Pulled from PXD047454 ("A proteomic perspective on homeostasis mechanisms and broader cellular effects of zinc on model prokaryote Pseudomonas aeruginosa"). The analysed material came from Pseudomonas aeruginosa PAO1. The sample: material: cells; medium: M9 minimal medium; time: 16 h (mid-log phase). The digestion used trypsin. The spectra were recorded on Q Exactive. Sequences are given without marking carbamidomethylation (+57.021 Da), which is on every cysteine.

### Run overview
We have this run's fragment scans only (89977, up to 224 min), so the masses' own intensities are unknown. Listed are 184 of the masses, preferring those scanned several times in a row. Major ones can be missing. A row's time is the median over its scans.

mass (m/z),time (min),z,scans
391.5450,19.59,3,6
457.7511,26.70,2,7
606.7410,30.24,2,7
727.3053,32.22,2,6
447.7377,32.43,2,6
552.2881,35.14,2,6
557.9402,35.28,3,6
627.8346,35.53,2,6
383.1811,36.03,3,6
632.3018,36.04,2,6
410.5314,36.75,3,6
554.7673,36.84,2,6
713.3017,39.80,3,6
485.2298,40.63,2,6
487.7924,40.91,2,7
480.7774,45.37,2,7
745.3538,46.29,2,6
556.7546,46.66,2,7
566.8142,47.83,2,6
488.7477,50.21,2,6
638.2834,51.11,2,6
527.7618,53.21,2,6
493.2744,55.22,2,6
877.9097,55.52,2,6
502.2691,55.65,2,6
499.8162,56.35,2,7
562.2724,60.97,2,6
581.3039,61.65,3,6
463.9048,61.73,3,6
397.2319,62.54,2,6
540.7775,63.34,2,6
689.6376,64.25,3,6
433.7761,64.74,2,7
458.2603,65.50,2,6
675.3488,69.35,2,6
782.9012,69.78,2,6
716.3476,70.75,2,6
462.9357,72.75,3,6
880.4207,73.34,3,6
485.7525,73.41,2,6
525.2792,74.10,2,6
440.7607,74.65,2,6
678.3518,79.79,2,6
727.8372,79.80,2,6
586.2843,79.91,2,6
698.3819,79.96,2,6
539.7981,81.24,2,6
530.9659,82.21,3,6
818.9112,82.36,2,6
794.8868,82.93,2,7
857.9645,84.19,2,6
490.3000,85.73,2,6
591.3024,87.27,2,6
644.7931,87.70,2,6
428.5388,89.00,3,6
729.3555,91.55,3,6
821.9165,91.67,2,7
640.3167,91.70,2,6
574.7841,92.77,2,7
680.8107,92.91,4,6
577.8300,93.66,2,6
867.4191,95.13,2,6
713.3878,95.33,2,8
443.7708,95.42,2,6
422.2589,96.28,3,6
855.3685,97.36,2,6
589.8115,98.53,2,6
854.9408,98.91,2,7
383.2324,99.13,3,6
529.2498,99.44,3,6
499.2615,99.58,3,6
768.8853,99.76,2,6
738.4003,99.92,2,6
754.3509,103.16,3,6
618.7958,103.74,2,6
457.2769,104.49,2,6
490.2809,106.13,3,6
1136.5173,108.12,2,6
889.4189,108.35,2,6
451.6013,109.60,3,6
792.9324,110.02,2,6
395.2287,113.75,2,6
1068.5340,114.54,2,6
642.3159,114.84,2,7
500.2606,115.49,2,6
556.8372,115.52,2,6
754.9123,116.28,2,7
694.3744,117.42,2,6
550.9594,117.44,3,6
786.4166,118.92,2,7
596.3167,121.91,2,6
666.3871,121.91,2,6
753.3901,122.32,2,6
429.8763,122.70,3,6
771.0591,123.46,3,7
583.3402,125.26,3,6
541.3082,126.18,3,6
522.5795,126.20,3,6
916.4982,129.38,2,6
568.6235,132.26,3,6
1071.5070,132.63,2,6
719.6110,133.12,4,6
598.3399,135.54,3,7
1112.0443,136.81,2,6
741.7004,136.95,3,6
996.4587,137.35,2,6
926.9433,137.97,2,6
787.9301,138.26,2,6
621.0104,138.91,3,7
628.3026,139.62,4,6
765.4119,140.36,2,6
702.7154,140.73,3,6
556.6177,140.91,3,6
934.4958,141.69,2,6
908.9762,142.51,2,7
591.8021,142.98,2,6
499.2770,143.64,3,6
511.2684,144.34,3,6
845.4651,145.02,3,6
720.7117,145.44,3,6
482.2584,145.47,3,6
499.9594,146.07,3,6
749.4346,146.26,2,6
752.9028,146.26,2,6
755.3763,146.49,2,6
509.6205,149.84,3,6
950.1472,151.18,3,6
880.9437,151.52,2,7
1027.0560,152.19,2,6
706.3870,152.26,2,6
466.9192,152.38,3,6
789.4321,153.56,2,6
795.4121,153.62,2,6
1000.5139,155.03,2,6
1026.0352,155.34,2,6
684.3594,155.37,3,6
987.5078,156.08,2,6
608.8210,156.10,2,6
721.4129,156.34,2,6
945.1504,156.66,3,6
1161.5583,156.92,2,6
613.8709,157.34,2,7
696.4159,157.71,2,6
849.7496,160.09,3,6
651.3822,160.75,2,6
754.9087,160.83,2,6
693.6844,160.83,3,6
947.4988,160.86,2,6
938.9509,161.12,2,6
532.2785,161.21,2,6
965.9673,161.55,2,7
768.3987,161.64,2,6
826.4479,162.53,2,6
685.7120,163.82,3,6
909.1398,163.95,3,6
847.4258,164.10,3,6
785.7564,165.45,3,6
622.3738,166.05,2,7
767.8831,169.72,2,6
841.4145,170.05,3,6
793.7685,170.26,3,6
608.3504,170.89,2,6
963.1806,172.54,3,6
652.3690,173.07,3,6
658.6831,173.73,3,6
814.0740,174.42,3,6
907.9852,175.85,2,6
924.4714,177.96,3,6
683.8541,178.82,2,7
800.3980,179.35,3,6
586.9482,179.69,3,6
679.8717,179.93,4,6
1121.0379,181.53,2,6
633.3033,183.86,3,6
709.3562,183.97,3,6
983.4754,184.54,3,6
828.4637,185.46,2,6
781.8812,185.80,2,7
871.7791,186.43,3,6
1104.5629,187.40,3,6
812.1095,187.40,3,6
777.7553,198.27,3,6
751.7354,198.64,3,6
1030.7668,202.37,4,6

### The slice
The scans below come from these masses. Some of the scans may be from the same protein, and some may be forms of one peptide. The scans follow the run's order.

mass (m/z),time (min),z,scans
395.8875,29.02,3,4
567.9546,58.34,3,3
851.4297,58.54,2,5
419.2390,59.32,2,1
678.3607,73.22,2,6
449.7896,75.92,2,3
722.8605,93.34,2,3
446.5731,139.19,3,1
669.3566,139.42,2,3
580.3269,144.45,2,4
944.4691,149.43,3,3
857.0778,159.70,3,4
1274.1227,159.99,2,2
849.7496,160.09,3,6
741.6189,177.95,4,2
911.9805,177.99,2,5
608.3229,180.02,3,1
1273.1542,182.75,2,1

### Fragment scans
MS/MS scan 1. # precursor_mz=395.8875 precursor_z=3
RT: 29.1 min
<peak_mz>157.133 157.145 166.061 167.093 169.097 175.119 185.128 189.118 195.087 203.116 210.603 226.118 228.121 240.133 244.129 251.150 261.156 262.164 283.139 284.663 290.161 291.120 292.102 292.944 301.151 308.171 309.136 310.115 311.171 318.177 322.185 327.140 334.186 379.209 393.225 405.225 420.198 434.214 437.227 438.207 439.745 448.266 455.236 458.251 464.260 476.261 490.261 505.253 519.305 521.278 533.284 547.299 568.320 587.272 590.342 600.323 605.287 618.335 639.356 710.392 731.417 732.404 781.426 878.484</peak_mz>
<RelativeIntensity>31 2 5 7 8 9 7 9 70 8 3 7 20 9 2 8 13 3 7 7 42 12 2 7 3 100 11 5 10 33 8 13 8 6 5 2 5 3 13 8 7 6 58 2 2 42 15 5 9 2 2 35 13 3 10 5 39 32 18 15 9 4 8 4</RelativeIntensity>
Best hit: HGLPAAAIHGNK
Confidence: 99%
Lower-ranked matches: none
What each peak is:
261.156	y2
318.177	y3
455.236	y4
228.121	y4++
568.320	y5
284.663	y5++
639.356	y6
710.392	y7
781.426	y8
878.484	y9
439.745	y9++
195.087	b2
308.171	b3
405.225	b4
203.116	b4++
476.261	b5
547.299	b6
618.335	b7
731.417	b8
244.129	y2-NH3
301.151	y3-NH3
437.227	y4-H2O
438.207	y4-NH3
290.161	b3-H2O
458.251	b5-H2O
600.323	b7-H2O
167.093	a2
448.266	a5
519.305	a6
590.342	a7
157.133	int(AI-CO)
169.097	int(PA)
185.128	int(AI)
240.133	int(PAA)
251.150	int(IH)
311.171	int(PAAA)
322.185	int(AIH)
379.209	int(AIHG)
393.225	int(AAIH)

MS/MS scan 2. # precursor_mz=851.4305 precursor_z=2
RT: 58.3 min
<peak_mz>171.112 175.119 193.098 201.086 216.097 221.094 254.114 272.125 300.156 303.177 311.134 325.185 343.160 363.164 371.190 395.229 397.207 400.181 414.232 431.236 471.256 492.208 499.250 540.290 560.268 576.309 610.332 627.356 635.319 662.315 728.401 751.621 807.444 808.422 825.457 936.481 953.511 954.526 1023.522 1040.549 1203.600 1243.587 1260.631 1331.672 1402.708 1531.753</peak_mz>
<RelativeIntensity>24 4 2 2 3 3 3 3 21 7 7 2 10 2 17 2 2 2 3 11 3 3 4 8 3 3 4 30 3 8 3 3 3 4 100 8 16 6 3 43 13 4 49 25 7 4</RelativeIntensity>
Best hit: AVEAAGYSQPTPVQQR
Confidence: 99%
Lower-ranked matches: none
What each peak is:
175.119	y1
303.177	y2
431.236	y3
627.356	y5
728.401	y6
825.457	y7
953.511	y8
1040.549	y9
1203.600	y10
1260.631	y11
1331.672	y12
1402.708	y13
1531.753	y14
171.112	b2
300.156	b3
371.190	b4
499.250	b6
662.315	b7
610.332	y5-NH3
807.444	y7-H2O
808.422	y7-NH3
936.481	y8-NH3
1023.522	y9-NH3
471.256	a6
193.098	int(GY-CO)
201.086	int(EA)
216.097	int(SQ)
221.094	int(GY)
254.114	int(EAA-H2O)
272.125	int(EAA)
325.185	int(PVQ)
363.164	int(AAGY)
395.229	int(PTPV)

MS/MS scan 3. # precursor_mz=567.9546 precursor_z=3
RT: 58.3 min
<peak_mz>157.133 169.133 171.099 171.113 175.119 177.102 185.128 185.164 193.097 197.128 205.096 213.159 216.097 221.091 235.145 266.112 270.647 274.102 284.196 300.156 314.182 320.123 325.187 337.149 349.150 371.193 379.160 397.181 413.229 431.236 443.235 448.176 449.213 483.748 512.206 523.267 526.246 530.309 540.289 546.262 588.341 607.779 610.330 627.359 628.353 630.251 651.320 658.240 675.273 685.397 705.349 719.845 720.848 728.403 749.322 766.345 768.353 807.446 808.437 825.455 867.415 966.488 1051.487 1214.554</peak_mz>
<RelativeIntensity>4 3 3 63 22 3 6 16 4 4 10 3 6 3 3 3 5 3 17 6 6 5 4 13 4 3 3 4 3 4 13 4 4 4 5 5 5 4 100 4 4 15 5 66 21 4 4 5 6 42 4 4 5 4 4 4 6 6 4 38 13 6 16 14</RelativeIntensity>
Same neutral mass as scan 2, in a different charge state and at about the same time. Recurring here: scan 2's b2, b3, b4, y1, y3, y5, y6 and y7.
Best hit: AVEAAGYSQPTPVQQR
Confidence: 99%
Lower-ranked matches: none
What each peak is:
175.119	y1
431.236	y3
530.309	y4
627.359	y5
314.182	y5++
728.403	y6
825.455	y7
413.229	y7++
171.113	b2
300.156	b3
371.193	b4
610.330	y5-NH3
807.446	y7-H2O
808.437	y7-NH3
325.187	int(PVQ)
379.160	int(YSQ)

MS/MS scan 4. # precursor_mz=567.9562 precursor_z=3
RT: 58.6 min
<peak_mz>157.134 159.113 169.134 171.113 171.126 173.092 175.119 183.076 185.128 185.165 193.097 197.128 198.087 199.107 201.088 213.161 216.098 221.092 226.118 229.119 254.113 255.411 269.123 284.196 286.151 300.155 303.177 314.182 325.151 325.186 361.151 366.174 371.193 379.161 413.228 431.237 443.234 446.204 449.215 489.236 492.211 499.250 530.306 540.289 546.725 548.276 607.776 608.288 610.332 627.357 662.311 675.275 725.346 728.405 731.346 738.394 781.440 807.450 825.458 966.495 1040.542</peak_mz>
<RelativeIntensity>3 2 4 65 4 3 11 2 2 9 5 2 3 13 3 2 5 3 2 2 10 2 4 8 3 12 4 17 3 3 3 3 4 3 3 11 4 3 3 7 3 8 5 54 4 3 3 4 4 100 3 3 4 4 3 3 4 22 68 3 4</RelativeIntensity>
The same neutral mass as scan 2, in a different charge state and at about the same time. Recurring here: that scan's b7, y1, y2, y3, y5, y6, y7 and y9.
Best hit: AVEAAGYSQPTPVQQR
Confidence: 99%
Lower-ranked matches: none
What each peak is:
175.119	y1
303.177	y2
431.237	y3
530.306	y4
627.357	y5
314.182	y5++
728.405	y6
825.458	y7
413.228	y7++
1040.542	y9
171.113	b2
300.155	b3
371.193	b4
499.250	b6
662.311	b7
286.151	y2-NH3
610.332	y5-NH3
807.450	y7-H2O
169.134	int(PV-CO)
173.092	int(EA-CO)
183.076	int(EA-H2O)
193.097	int(GY-CO)
197.128	int(PV)
198.087	int(SQ-H2O)
199.107	int(PT)
201.088	int(EA)
216.098	int(SQ)
221.092	int(GY)
226.118	int(QP)
229.119	int(VE)
325.186	int(PVQ)
361.151	int(YSQ-H2O)
379.161	int(YSQ)

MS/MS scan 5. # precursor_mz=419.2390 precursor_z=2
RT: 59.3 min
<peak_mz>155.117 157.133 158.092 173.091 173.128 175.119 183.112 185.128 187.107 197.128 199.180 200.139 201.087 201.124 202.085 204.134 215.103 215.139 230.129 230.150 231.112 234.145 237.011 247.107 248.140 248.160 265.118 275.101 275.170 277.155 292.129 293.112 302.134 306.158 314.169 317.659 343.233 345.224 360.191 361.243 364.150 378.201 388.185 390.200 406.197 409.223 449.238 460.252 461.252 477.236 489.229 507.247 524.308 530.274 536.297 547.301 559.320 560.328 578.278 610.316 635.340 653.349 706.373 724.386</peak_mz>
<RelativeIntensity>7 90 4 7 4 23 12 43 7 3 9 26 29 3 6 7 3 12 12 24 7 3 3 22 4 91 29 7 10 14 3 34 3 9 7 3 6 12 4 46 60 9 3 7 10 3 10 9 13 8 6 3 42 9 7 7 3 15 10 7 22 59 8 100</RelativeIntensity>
Best hit: LAEYLTK
Confidence: 99%
Lower-ranked matches: none
What each peak is:
248.160	y2
361.243	y3
524.308	y4
653.349	y5
724.386	y6
185.128	b2
314.169	b3
477.236	b4
230.150	y2-H2O
343.233	y3-H2O
635.340	y5-H2O
706.373	y6-H2O
157.133	a2
449.238	a4
173.091	int(AE-CO)
197.128	int(LT-H2O)
201.087	int(AE)
215.139	int(LT)
265.118	int(EY-CO)
275.101	int(EY-H2O)
277.155	int(YL)
293.112	int(EY)
360.191	int(YLT-H2O)
364.150	int(AEY)
378.201	int(YLT)
388.185	int(EYL-H2O)
406.197	int(EYL)
507.247	int(EYLT)

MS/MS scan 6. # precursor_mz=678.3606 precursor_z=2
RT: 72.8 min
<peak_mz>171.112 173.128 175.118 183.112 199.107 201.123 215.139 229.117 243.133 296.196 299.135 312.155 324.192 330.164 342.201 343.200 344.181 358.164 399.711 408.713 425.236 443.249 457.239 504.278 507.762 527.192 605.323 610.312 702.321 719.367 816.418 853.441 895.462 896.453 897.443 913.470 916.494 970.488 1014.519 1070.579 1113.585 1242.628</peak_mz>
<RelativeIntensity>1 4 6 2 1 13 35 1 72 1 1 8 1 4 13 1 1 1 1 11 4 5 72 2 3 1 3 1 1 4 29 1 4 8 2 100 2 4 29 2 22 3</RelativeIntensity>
Best hit: IEVTPPNTTVER
Confidence: 99%
Lower-ranked matches: none
What each peak is:
175.118	y1
504.278	y4
605.323	y5
719.367	y6
816.418	y7
408.713	y7++
913.470	y8
457.239	y8++
1014.519	y9
507.762	y9++
1113.585	y10
1242.628	y11
243.133	b2
342.201	b3
443.249	b4
399.711	y7-H2O++
895.462	y8-H2O
896.453	y8-NH3
324.192	b3-H2O
425.236	b4-H2O
215.139	a2
171.112	int(TP-CO)
173.128	int(VT-CO)
183.112	int(VT-H2O)
199.107	int(TP)
201.123	int(VT)
229.117	int(EV)
312.155	int(EVT-H2O)
330.164	int(EVT)

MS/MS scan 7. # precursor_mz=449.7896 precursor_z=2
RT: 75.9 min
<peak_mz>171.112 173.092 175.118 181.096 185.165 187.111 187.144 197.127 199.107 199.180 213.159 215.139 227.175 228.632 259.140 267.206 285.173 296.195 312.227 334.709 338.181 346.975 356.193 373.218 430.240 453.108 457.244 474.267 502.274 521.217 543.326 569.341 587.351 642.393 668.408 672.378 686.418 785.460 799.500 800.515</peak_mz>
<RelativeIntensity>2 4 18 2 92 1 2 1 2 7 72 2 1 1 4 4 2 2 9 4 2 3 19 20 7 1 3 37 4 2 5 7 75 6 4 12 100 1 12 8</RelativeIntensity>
Best hit: VLVLTPTR
Confidence: 99%
Lower-ranked matches: none
What each peak is:
175.118	y1
373.218	y3
474.267	y4
587.351	y5
686.418	y6
799.500	y7
213.159	b2
312.227	b3
259.140	y2-NH3
356.193	y3-NH3
457.244	y4-NH3
228.632	y4-H2O++
569.341	y5-H2O
285.173	y5-H2O++
668.408	y6-H2O
334.709	y6-H2O++
185.165	a2
171.112	int(TP-CO)
181.096	int(TP-H2O)
187.144	int(LT-CO)
197.127	int(LT-H2O)
199.107	int(TP)
215.139	int(LT)

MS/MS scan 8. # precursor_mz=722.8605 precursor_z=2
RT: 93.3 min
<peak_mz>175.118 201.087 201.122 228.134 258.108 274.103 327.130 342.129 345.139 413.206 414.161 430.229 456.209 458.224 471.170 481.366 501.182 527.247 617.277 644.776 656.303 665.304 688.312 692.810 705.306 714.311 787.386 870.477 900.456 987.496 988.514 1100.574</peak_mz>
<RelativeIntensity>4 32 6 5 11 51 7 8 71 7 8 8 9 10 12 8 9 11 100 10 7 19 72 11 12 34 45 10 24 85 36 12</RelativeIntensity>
Best hit: SGEAISLVAPDEEK
Confidence: 99%
Lower-ranked matches: none
What each peak is:
617.277	y5
688.312	y6
787.386	y7
900.456	y8
987.496	y9
1100.574	y10
274.103	b3
345.139	b4
458.224	b5
327.130	b4-H2O
527.247	b6-H2O
430.229	a5
201.087	int(EA)
201.122	int(IS)
258.108	int(GEA)
342.129	int(PDE)
471.170	int(PDEE)

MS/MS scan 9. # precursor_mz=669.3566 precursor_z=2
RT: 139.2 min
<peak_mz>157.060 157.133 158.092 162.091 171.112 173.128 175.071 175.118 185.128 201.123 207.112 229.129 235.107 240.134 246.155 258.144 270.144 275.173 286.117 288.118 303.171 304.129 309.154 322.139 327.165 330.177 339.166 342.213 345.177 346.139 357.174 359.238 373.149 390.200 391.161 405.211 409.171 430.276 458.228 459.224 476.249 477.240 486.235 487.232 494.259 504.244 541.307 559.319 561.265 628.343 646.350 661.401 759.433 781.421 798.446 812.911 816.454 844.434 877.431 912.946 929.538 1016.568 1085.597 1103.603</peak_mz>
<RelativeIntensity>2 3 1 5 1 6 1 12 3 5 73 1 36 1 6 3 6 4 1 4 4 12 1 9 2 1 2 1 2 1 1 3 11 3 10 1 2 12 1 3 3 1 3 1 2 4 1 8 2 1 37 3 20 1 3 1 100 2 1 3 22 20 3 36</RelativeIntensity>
Best hit: SFSSLGLSEALAR
Confidence: 99%
Lower-ranked matches: none
What each peak is:
175.118	y1
246.155	y2
359.238	y3
430.276	y4
559.319	y5
646.350	y6
759.433	y7
816.454	y8
929.538	y9
1016.568	y10
1103.603	y11
235.107	b2
322.139	b3
409.171	b4
158.092	y1-NH3
229.129	y2-NH3
342.213	y3-NH3
541.307	y5-H2O
628.343	y6-H2O
798.446	y8-H2O
1085.597	y11-H2O
304.129	b3-H2O
391.161	b4-H2O
504.244	b5-H2O
561.265	b6-H2O
207.112	a2
157.060	int(SS-H2O)
157.133	int(AL-CO)
171.112	int(LG)
173.128	int(SL-CO)
175.071	int(SS)
185.128	int(AL)
201.123	int(SL)
240.134	int(SLG-H2O)
258.144	int(SLG)
288.118	int(SEA)
345.177	int(SSLG)

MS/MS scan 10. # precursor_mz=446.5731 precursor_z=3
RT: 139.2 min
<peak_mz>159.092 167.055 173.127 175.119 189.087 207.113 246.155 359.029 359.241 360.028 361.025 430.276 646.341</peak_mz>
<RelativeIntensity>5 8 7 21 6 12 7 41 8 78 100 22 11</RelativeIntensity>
Same neutral mass as scan 9, at another charge and at about the same time. The peaks in common include scan 9's y1, y2, y3, y4 and y6.
Best hit: SFSSLGLSEALAR
Confidence: 90%
Lower-ranked matches: none
What each peak is:
175.119	y1
246.155	y2
359.241	y3
430.276	y4
646.341	y6
207.113	a2

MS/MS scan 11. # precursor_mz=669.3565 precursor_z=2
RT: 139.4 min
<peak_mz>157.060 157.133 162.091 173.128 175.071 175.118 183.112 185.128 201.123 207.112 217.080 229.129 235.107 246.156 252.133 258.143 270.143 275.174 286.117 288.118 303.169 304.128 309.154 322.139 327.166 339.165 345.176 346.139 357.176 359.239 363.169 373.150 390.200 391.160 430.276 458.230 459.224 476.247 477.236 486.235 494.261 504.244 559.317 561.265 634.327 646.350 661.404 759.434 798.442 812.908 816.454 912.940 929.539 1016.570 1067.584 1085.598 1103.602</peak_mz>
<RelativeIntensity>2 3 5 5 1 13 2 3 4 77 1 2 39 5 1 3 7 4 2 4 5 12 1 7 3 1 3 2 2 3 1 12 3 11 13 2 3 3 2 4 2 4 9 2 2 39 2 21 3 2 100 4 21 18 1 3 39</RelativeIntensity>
Same precursor as scan 9 and at about the same time. Recurring here: scan 9's y4, y5, y6, y7, y8, y9, y10 and y11.
Best hit: SFSSLGLSEALAR
Confidence: 99%
Lower-ranked matches: none
What each peak is:
175.118	y1
246.156	y2
359.239	y3
430.276	y4
559.317	y5
646.350	y6
759.434	y7
816.454	y8
929.539	y9
1016.570	y10
1103.602	y11
235.107	b2
322.139	b3
229.129	y2-NH3
798.442	y8-H2O
1085.598	y11-H2O
304.128	b3-H2O
391.160	b4-H2O
504.244	b5-H2O
561.265	b6-H2O
207.112	a2
157.060	int(SS-H2O)
157.133	int(AL-CO)
173.128	int(SL-CO)
175.071	int(SS)
183.112	int(SL-H2O)
185.128	int(AL)
201.123	int(SL)
217.080	int(SE)
258.143	int(SLG)
288.118	int(SEA)
345.176	int(SSLG)

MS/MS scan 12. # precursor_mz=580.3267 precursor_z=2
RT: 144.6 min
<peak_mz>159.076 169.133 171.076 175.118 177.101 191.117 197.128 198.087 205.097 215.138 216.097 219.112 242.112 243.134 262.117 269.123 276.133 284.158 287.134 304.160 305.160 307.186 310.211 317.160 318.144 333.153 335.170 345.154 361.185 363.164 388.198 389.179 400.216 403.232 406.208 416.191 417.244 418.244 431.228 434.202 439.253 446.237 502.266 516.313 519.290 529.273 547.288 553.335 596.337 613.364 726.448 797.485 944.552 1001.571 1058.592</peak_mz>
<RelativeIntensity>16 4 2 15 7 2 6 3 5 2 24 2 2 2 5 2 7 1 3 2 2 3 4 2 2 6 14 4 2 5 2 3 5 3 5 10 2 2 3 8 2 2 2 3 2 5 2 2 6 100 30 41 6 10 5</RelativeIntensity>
Best hit: TGGFALPVLER
Confidence: 99%
Lower-ranked matches: none
What each peak is:
175.118	y1
304.160	y2
417.244	y3
516.313	y4
613.364	y5
307.186	y5++
726.448	y6
797.485	y7
944.552	y8
1001.571	y9
1058.592	y10
159.076	b2
216.097	b3
363.164	b4
434.202	b5
547.288	b6
287.134	y2-NH3
400.216	y3-NH3
596.337	y5-NH3
198.087	b3-H2O
345.154	b4-H2O
416.191	b5-H2O
529.273	b6-H2O
335.170	a4
406.208	a5
519.290	a6
169.133	int(PV-CO)
177.101	int(GF-CO)
191.117	int(FA-CO)
197.128	int(PV)
205.097	int(GF)
215.138	int(LE-CO)
219.112	int(FA)
243.134	int(LE)
262.117	int(GGF)
276.133	int(GFA)
310.211	int(LPV)
333.153	int(GGFA)
439.253	int(PVLE)

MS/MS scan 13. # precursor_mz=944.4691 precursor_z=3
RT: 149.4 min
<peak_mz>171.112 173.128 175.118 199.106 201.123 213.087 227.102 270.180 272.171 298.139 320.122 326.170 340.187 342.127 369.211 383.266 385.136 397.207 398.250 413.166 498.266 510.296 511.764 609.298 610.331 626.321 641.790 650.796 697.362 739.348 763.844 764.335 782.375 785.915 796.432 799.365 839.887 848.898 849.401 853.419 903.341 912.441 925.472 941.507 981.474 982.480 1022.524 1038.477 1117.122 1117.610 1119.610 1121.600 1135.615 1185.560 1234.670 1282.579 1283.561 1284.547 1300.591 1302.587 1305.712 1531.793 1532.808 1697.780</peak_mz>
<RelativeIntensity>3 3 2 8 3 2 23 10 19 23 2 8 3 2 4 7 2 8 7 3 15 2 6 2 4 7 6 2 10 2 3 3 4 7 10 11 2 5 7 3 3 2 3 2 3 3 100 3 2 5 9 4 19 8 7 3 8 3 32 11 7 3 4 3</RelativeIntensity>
Best hit: QRIPDGDAQGFDPEAVLPEVAQPEPR
Confidence: 99%
Lower-ranked matches: none
What each peak is:
175.118	y1
272.171	y2
498.266	y4
626.321	y5
697.362	y6
796.432	y7
925.472	y8
1022.524	y9
511.764	y9++
1135.615	y10
1234.670	y11
1305.712	y12
1531.793	y14
398.250	b3
610.331	b5
782.375	b7
853.419	b8
981.474	b9
1185.560	b11
1300.591	b12
650.796	b12++
763.844	b14++
799.365	b15++
848.898	b16++
609.298	y5-NH3
1117.610	y10-H2O
1282.579	b12-H2O
1283.561	b12-NH3
641.790	b12-H2O++
839.887	b16-H2O++
171.112	int(AV)
199.106	int(PE-CO)
213.087	int(PD)
227.102	int(PE)
298.139	int(PEA)
320.122	int(GFD)
326.170	int(IPD)
340.187	int(LPE)
342.127	int(DPE)
385.136	int(PDGD)
397.207	int(PEAV)
413.166	int(DPEA)
849.401	b16++ isotope
982.480	b9 isotope
1532.808	y14 isotope

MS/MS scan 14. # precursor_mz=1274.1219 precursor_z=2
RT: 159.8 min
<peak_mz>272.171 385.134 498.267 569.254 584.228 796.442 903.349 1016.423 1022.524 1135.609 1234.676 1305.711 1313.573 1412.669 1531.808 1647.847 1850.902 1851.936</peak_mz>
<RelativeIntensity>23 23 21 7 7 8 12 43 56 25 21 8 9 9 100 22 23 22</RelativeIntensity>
Against scan 13, the neutral mass is about 284.16 Da lighter. The peaks in common include that scan's y2, y4, y9, y10, y11, y12 and y14. Shifted by that mass: that scan's b8 to 569.254 (b6 here), b12 to 1016.423 (b10 here).
Best hit: IPDGDAQGFDPEAVLPEVAQPEPR
Confidence: 90%
Lower-ranked matches: none
What each peak is:
272.171	y2
498.267	y4
1022.524	y9
1135.609	y10
1234.676	y11
1305.711	y12
1531.808	y14
569.254	b6
1016.423	b10
1313.573	b13
385.134	int(PDGD)
584.228	int(PDGDAQ)

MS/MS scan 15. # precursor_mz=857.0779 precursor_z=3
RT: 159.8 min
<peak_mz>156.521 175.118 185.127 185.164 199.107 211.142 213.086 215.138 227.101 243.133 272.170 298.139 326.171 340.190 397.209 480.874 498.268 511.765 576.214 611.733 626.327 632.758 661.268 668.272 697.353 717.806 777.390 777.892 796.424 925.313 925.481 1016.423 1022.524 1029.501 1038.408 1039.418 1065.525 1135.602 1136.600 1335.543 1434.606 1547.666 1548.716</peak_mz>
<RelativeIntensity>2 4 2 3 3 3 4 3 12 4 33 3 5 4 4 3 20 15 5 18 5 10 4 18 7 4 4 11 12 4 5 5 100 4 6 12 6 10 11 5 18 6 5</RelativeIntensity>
Compared with scan 14, the neutral mass is about 21.98 Da heavier. Shared peaks include that scan's b10, y2, y4, y9 and y10. Moved by the same mass: scan 14's b13 to 1335.543.
Best hit: IPDGDAQGFDPEAVLPEVAQPEPR, carrying a sodium ion in place of a proton (+21.982 Da) at an undetermined site
Confidence: 90%
Lower-ranked matches: none
What each peak is:
175.118	y1
272.170	y2
498.268	y4
626.327	y5
697.353	y6
796.424	y7
925.481	y8
1022.524	y9
511.765	y9++
1135.602	y10
777.390	y14++
211.142	b2
326.171	b3
1016.423	b10
1335.543	b13
1434.606	b14
1547.666	b15
199.107	int(PE-CO)
213.086	int(PD)
227.101	int(PE)
397.209	int(PEVA)
1136.600	y10 isotope

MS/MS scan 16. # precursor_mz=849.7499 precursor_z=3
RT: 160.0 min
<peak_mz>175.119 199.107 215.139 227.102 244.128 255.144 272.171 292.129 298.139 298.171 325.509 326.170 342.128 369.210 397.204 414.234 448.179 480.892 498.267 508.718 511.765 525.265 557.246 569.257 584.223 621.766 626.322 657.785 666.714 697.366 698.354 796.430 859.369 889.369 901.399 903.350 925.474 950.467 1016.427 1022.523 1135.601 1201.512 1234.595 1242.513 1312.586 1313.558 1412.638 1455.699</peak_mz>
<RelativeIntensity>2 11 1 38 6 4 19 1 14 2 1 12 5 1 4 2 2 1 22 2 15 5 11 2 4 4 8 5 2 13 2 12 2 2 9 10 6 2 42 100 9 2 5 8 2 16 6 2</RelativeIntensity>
The same neutral mass as scan 14, at another charge and at about the same time. The peaks in common include that scan's b6, b10, b13, y2, y4, y9 and y10.
Best hit: IPDGDAQGFDPEAVLPEVAQPEPR
Confidence: 98%
Lower-ranked matches: none
What each peak is:
175.119	y1
272.171	y2
498.267	y4
626.322	y5
697.366	y6
796.430	y7
925.474	y8
1022.523	y9
511.765	y9++
1135.601	y10
326.170	b3
569.257	b6
901.399	b9
1016.427	b10
1242.513	b12
1313.558	b13
1412.638	b14
255.144	y2-NH3
298.171	a3
199.107	int(PE-CO)
227.102	int(PE)
298.139	int(PEA)
342.128	int(DPE)
397.204	int(PEAV)
448.179	int(QGFD)
525.265	int(PEVAQ)

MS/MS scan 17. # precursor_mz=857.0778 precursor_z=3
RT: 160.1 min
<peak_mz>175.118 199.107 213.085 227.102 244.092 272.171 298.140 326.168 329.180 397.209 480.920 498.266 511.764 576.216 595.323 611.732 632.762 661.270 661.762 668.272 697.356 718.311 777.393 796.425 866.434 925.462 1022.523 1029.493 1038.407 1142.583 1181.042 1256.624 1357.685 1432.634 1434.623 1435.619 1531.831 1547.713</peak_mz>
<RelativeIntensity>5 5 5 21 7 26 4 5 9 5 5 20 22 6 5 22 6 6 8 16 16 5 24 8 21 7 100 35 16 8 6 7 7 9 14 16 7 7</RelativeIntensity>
Best hit: IPDGDAQGFDPEAVLPEVAQPEPR and a sodium ion in place of a proton (+21.982 Da), position not fixed by the fragments
Confidence: 40%
Lower-ranked matches: none
What each peak is:
175.118	y1
272.171	y2
498.266	y4
697.356	y6
796.425	y7
925.462	y8
1022.523	y9
511.764	y9++
1531.831	y14
326.168	b3
1038.407	b10
1434.623	b14
1547.713	b15
199.107	int(PE-CO)
213.085	int(PD)
227.102	int(PE)
298.140	int(PEA)
397.209	int(PEAV)
1435.619	b14 isotope

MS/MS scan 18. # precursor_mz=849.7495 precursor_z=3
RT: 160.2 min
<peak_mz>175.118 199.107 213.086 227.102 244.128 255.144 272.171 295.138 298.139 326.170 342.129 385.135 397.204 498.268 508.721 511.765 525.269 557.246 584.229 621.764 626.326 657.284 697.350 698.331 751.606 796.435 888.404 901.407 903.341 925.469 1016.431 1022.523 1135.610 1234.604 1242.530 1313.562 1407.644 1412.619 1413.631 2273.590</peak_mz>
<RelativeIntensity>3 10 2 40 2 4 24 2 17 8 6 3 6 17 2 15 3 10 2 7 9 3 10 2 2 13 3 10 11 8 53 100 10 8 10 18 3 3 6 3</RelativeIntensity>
The same precursor as scan 16 and at about the same time. The peaks in common include scan 16's y4, y5, y6, y7, y8, y9, y9++ and y10.
Best hit: IPDGDAQGFDPEAVLPEVAQPEPR
Confidence: 98%
Lower-ranked matches: none
What each peak is:
175.118	y1
272.171	y2
498.268	y4
626.326	y5
697.350	y6
796.435	y7
925.469	y8
1022.523	y9
511.765	y9++
1135.610	y10
326.170	b3
901.407	b9
1016.431	b10
1242.530	b12
1313.562	b13
1412.619	b14
255.144	y2-NH3
199.107	int(PE-CO)
213.086	int(PD)
227.102	int(PE)
298.139	int(PEA)
342.129	int(DPE)
385.135	int(PDGD)
397.204	int(PEAV)
525.269	int(PEVAQ)
584.229	int(PDGDAQ)

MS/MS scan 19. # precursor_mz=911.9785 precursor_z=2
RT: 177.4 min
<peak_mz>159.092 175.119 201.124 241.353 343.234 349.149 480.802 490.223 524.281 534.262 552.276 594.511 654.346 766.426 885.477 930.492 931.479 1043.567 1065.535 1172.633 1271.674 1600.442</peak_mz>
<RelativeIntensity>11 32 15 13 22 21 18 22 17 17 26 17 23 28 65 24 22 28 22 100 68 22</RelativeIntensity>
Best hit: VDLSHVEILVLDEADR
Confidence: 90%
Lower-ranked matches: none
What each peak is:
175.119	y1
490.223	y4
930.492	y8
1043.567	y9
1172.633	y10
1271.674	y11
552.276	b5
534.262	b5-H2O
524.281	a5
201.124	int(LS)

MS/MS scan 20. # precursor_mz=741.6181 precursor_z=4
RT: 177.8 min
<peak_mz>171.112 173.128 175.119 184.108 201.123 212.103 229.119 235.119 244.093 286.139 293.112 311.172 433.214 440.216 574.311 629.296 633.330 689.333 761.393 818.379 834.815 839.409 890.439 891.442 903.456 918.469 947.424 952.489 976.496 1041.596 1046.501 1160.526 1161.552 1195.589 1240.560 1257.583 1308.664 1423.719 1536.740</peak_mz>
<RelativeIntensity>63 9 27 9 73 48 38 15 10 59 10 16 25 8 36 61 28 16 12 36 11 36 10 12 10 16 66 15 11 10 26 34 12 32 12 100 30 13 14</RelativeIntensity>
Best hit: GLDIDQLPHVVNYELPNVEEDYVHR
Confidence: 90%
Lower-ranked matches: none
What each peak is:
175.119	y1
574.311	y4
689.333	y5
818.379	y6
947.424	y7
1046.501	y8
1160.526	y9
1257.583	y10
629.296	y10++
171.112	b2
286.139	b3
1195.589	b21++
1240.560	y10-NH3
184.108	int(PN-CO)
201.123	int(LD-CO)
212.103	int(PN)
229.119	int(LD)
235.119	int(PH)
244.093	int(DQ)
293.112	int(YE)
311.172	int(PNV)
440.216	int(PNVE)

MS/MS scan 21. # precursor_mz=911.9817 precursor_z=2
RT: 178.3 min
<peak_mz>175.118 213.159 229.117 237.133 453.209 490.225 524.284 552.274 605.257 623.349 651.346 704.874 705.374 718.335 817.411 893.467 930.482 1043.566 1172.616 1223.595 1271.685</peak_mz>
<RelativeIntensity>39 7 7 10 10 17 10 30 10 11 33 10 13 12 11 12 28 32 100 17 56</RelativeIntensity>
Same precursor as scan 19. The peaks in common include that scan's b5, y1, y4, y8, y9, y10 and y11.
Best hit: VDLSHVEILVLDEADR
Confidence: 98%
Lower-ranked matches: none
What each peak is:
175.118	y1
490.225	y4
605.257	y5
718.335	y6
817.411	y7
930.482	y8
1043.566	y9
1172.616	y10
1271.685	y11
704.874	y12++
552.274	b5
651.346	b6
893.467	b8
524.284	a5
623.349	a6
213.159	int(LV)
229.117	int(DL)
237.133	int(HV)
453.209	int(DLSH)
705.374	y12++ isotope

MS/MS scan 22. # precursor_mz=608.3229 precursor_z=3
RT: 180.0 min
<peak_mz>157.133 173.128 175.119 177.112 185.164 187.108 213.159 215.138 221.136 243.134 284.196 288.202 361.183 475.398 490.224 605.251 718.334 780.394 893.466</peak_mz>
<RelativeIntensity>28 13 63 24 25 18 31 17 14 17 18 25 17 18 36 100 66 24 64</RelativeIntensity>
Same neutral mass as scan 21, at another charge, but 2 min later. The peaks in common include that scan's b8, y1, y4, y5 and y6.
Best hit: VDLSHVEILVLDEADR
Confidence: 90%
Lower-ranked matches: none
What each peak is:
175.119	y1
361.183	y3
490.224	y4
605.251	y5
718.334	y6
780.394	b7
893.466	b8
187.108	a2
185.164	int(LV-CO)
213.159	int(LV)
215.138	int(EI-CO)
243.134	int(EI)

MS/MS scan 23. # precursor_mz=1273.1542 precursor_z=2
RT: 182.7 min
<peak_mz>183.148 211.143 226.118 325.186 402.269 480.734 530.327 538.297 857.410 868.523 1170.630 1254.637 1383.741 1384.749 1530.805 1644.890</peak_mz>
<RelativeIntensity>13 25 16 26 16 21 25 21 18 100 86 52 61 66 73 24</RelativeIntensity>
Best hit: DLPLNSTCIFGGVGMNPQIQALAK at M+1
Confidence: 90%
Lower-ranked matches: none
What each peak is:
402.269	y4
530.327	y5
868.523	y8
1170.630	y11
1383.741	y14
1530.805	y15
183.148	int(LP-CO)
211.143	int(LP)
226.118	int(PQ)
325.186	int(PLN)
538.297	int(PQIQA)
1384.749	y14 isotope

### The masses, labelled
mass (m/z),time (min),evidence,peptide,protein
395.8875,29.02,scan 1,HGLPAAAIHGNK,rhlE
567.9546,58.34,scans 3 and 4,AVEAAGYSQPTPVQQR,rhlE
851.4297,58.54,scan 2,AVEAAGYSQPTPVQQR,rhlE
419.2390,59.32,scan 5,LAEYLTK,rhlE
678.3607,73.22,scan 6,IEVTPPNTTVER,rhlE
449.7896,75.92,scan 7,VLVLTPTR,rhlE
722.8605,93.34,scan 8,SGEAISLVAPDEEK,rhlE
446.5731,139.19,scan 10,SFSSLGLSEALAR,rhlE
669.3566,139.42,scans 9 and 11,SFSSLGLSEALAR,rhlE
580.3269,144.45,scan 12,TGGFALPVLER,rhlE
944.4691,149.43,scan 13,QRIPDGDAQGFDPEAVLPEVAQPEPR,rhlE
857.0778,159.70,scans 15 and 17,IPDGDAQGFDPEAVLPEVAQPEPR with a sodium ion in place of a proton (+21.982 Da); the site is not settled,rhlE
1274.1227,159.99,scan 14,IPDGDAQGFDPEAVLPEVAQPEPR,rhlE
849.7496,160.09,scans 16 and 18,IPDGDAQGFDPEAVLPEVAQPEPR,rhlE
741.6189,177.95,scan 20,GLDIDQLPHVVNYELPNVEEDYVHR,rhlE
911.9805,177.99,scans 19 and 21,VDLSHVEILVLDEADR,rhlE
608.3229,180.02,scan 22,VDLSHVEILVLDEADR,rhlE
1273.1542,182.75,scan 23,DLPLNSTCIFGGVGMNPQIQALAK at M+1,rhlE

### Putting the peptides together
- Scans 1, 2, 3, 4, 5, 6, 7, 8, 9, 10, 11, 12, 13, 14, 15, 16, 18, 19, 20, 21, 22 and 23: 13 peptides of ATP-dependent RNA helicase RhlE (rhlE, Q9I689). These scans cover residues 2-30, 52-62, 82-89, 105-128, 149-164, 212-223, 265-283, 312-336, 346-359 and 370-395 of its 639 residues. Scan 17 may belong here too.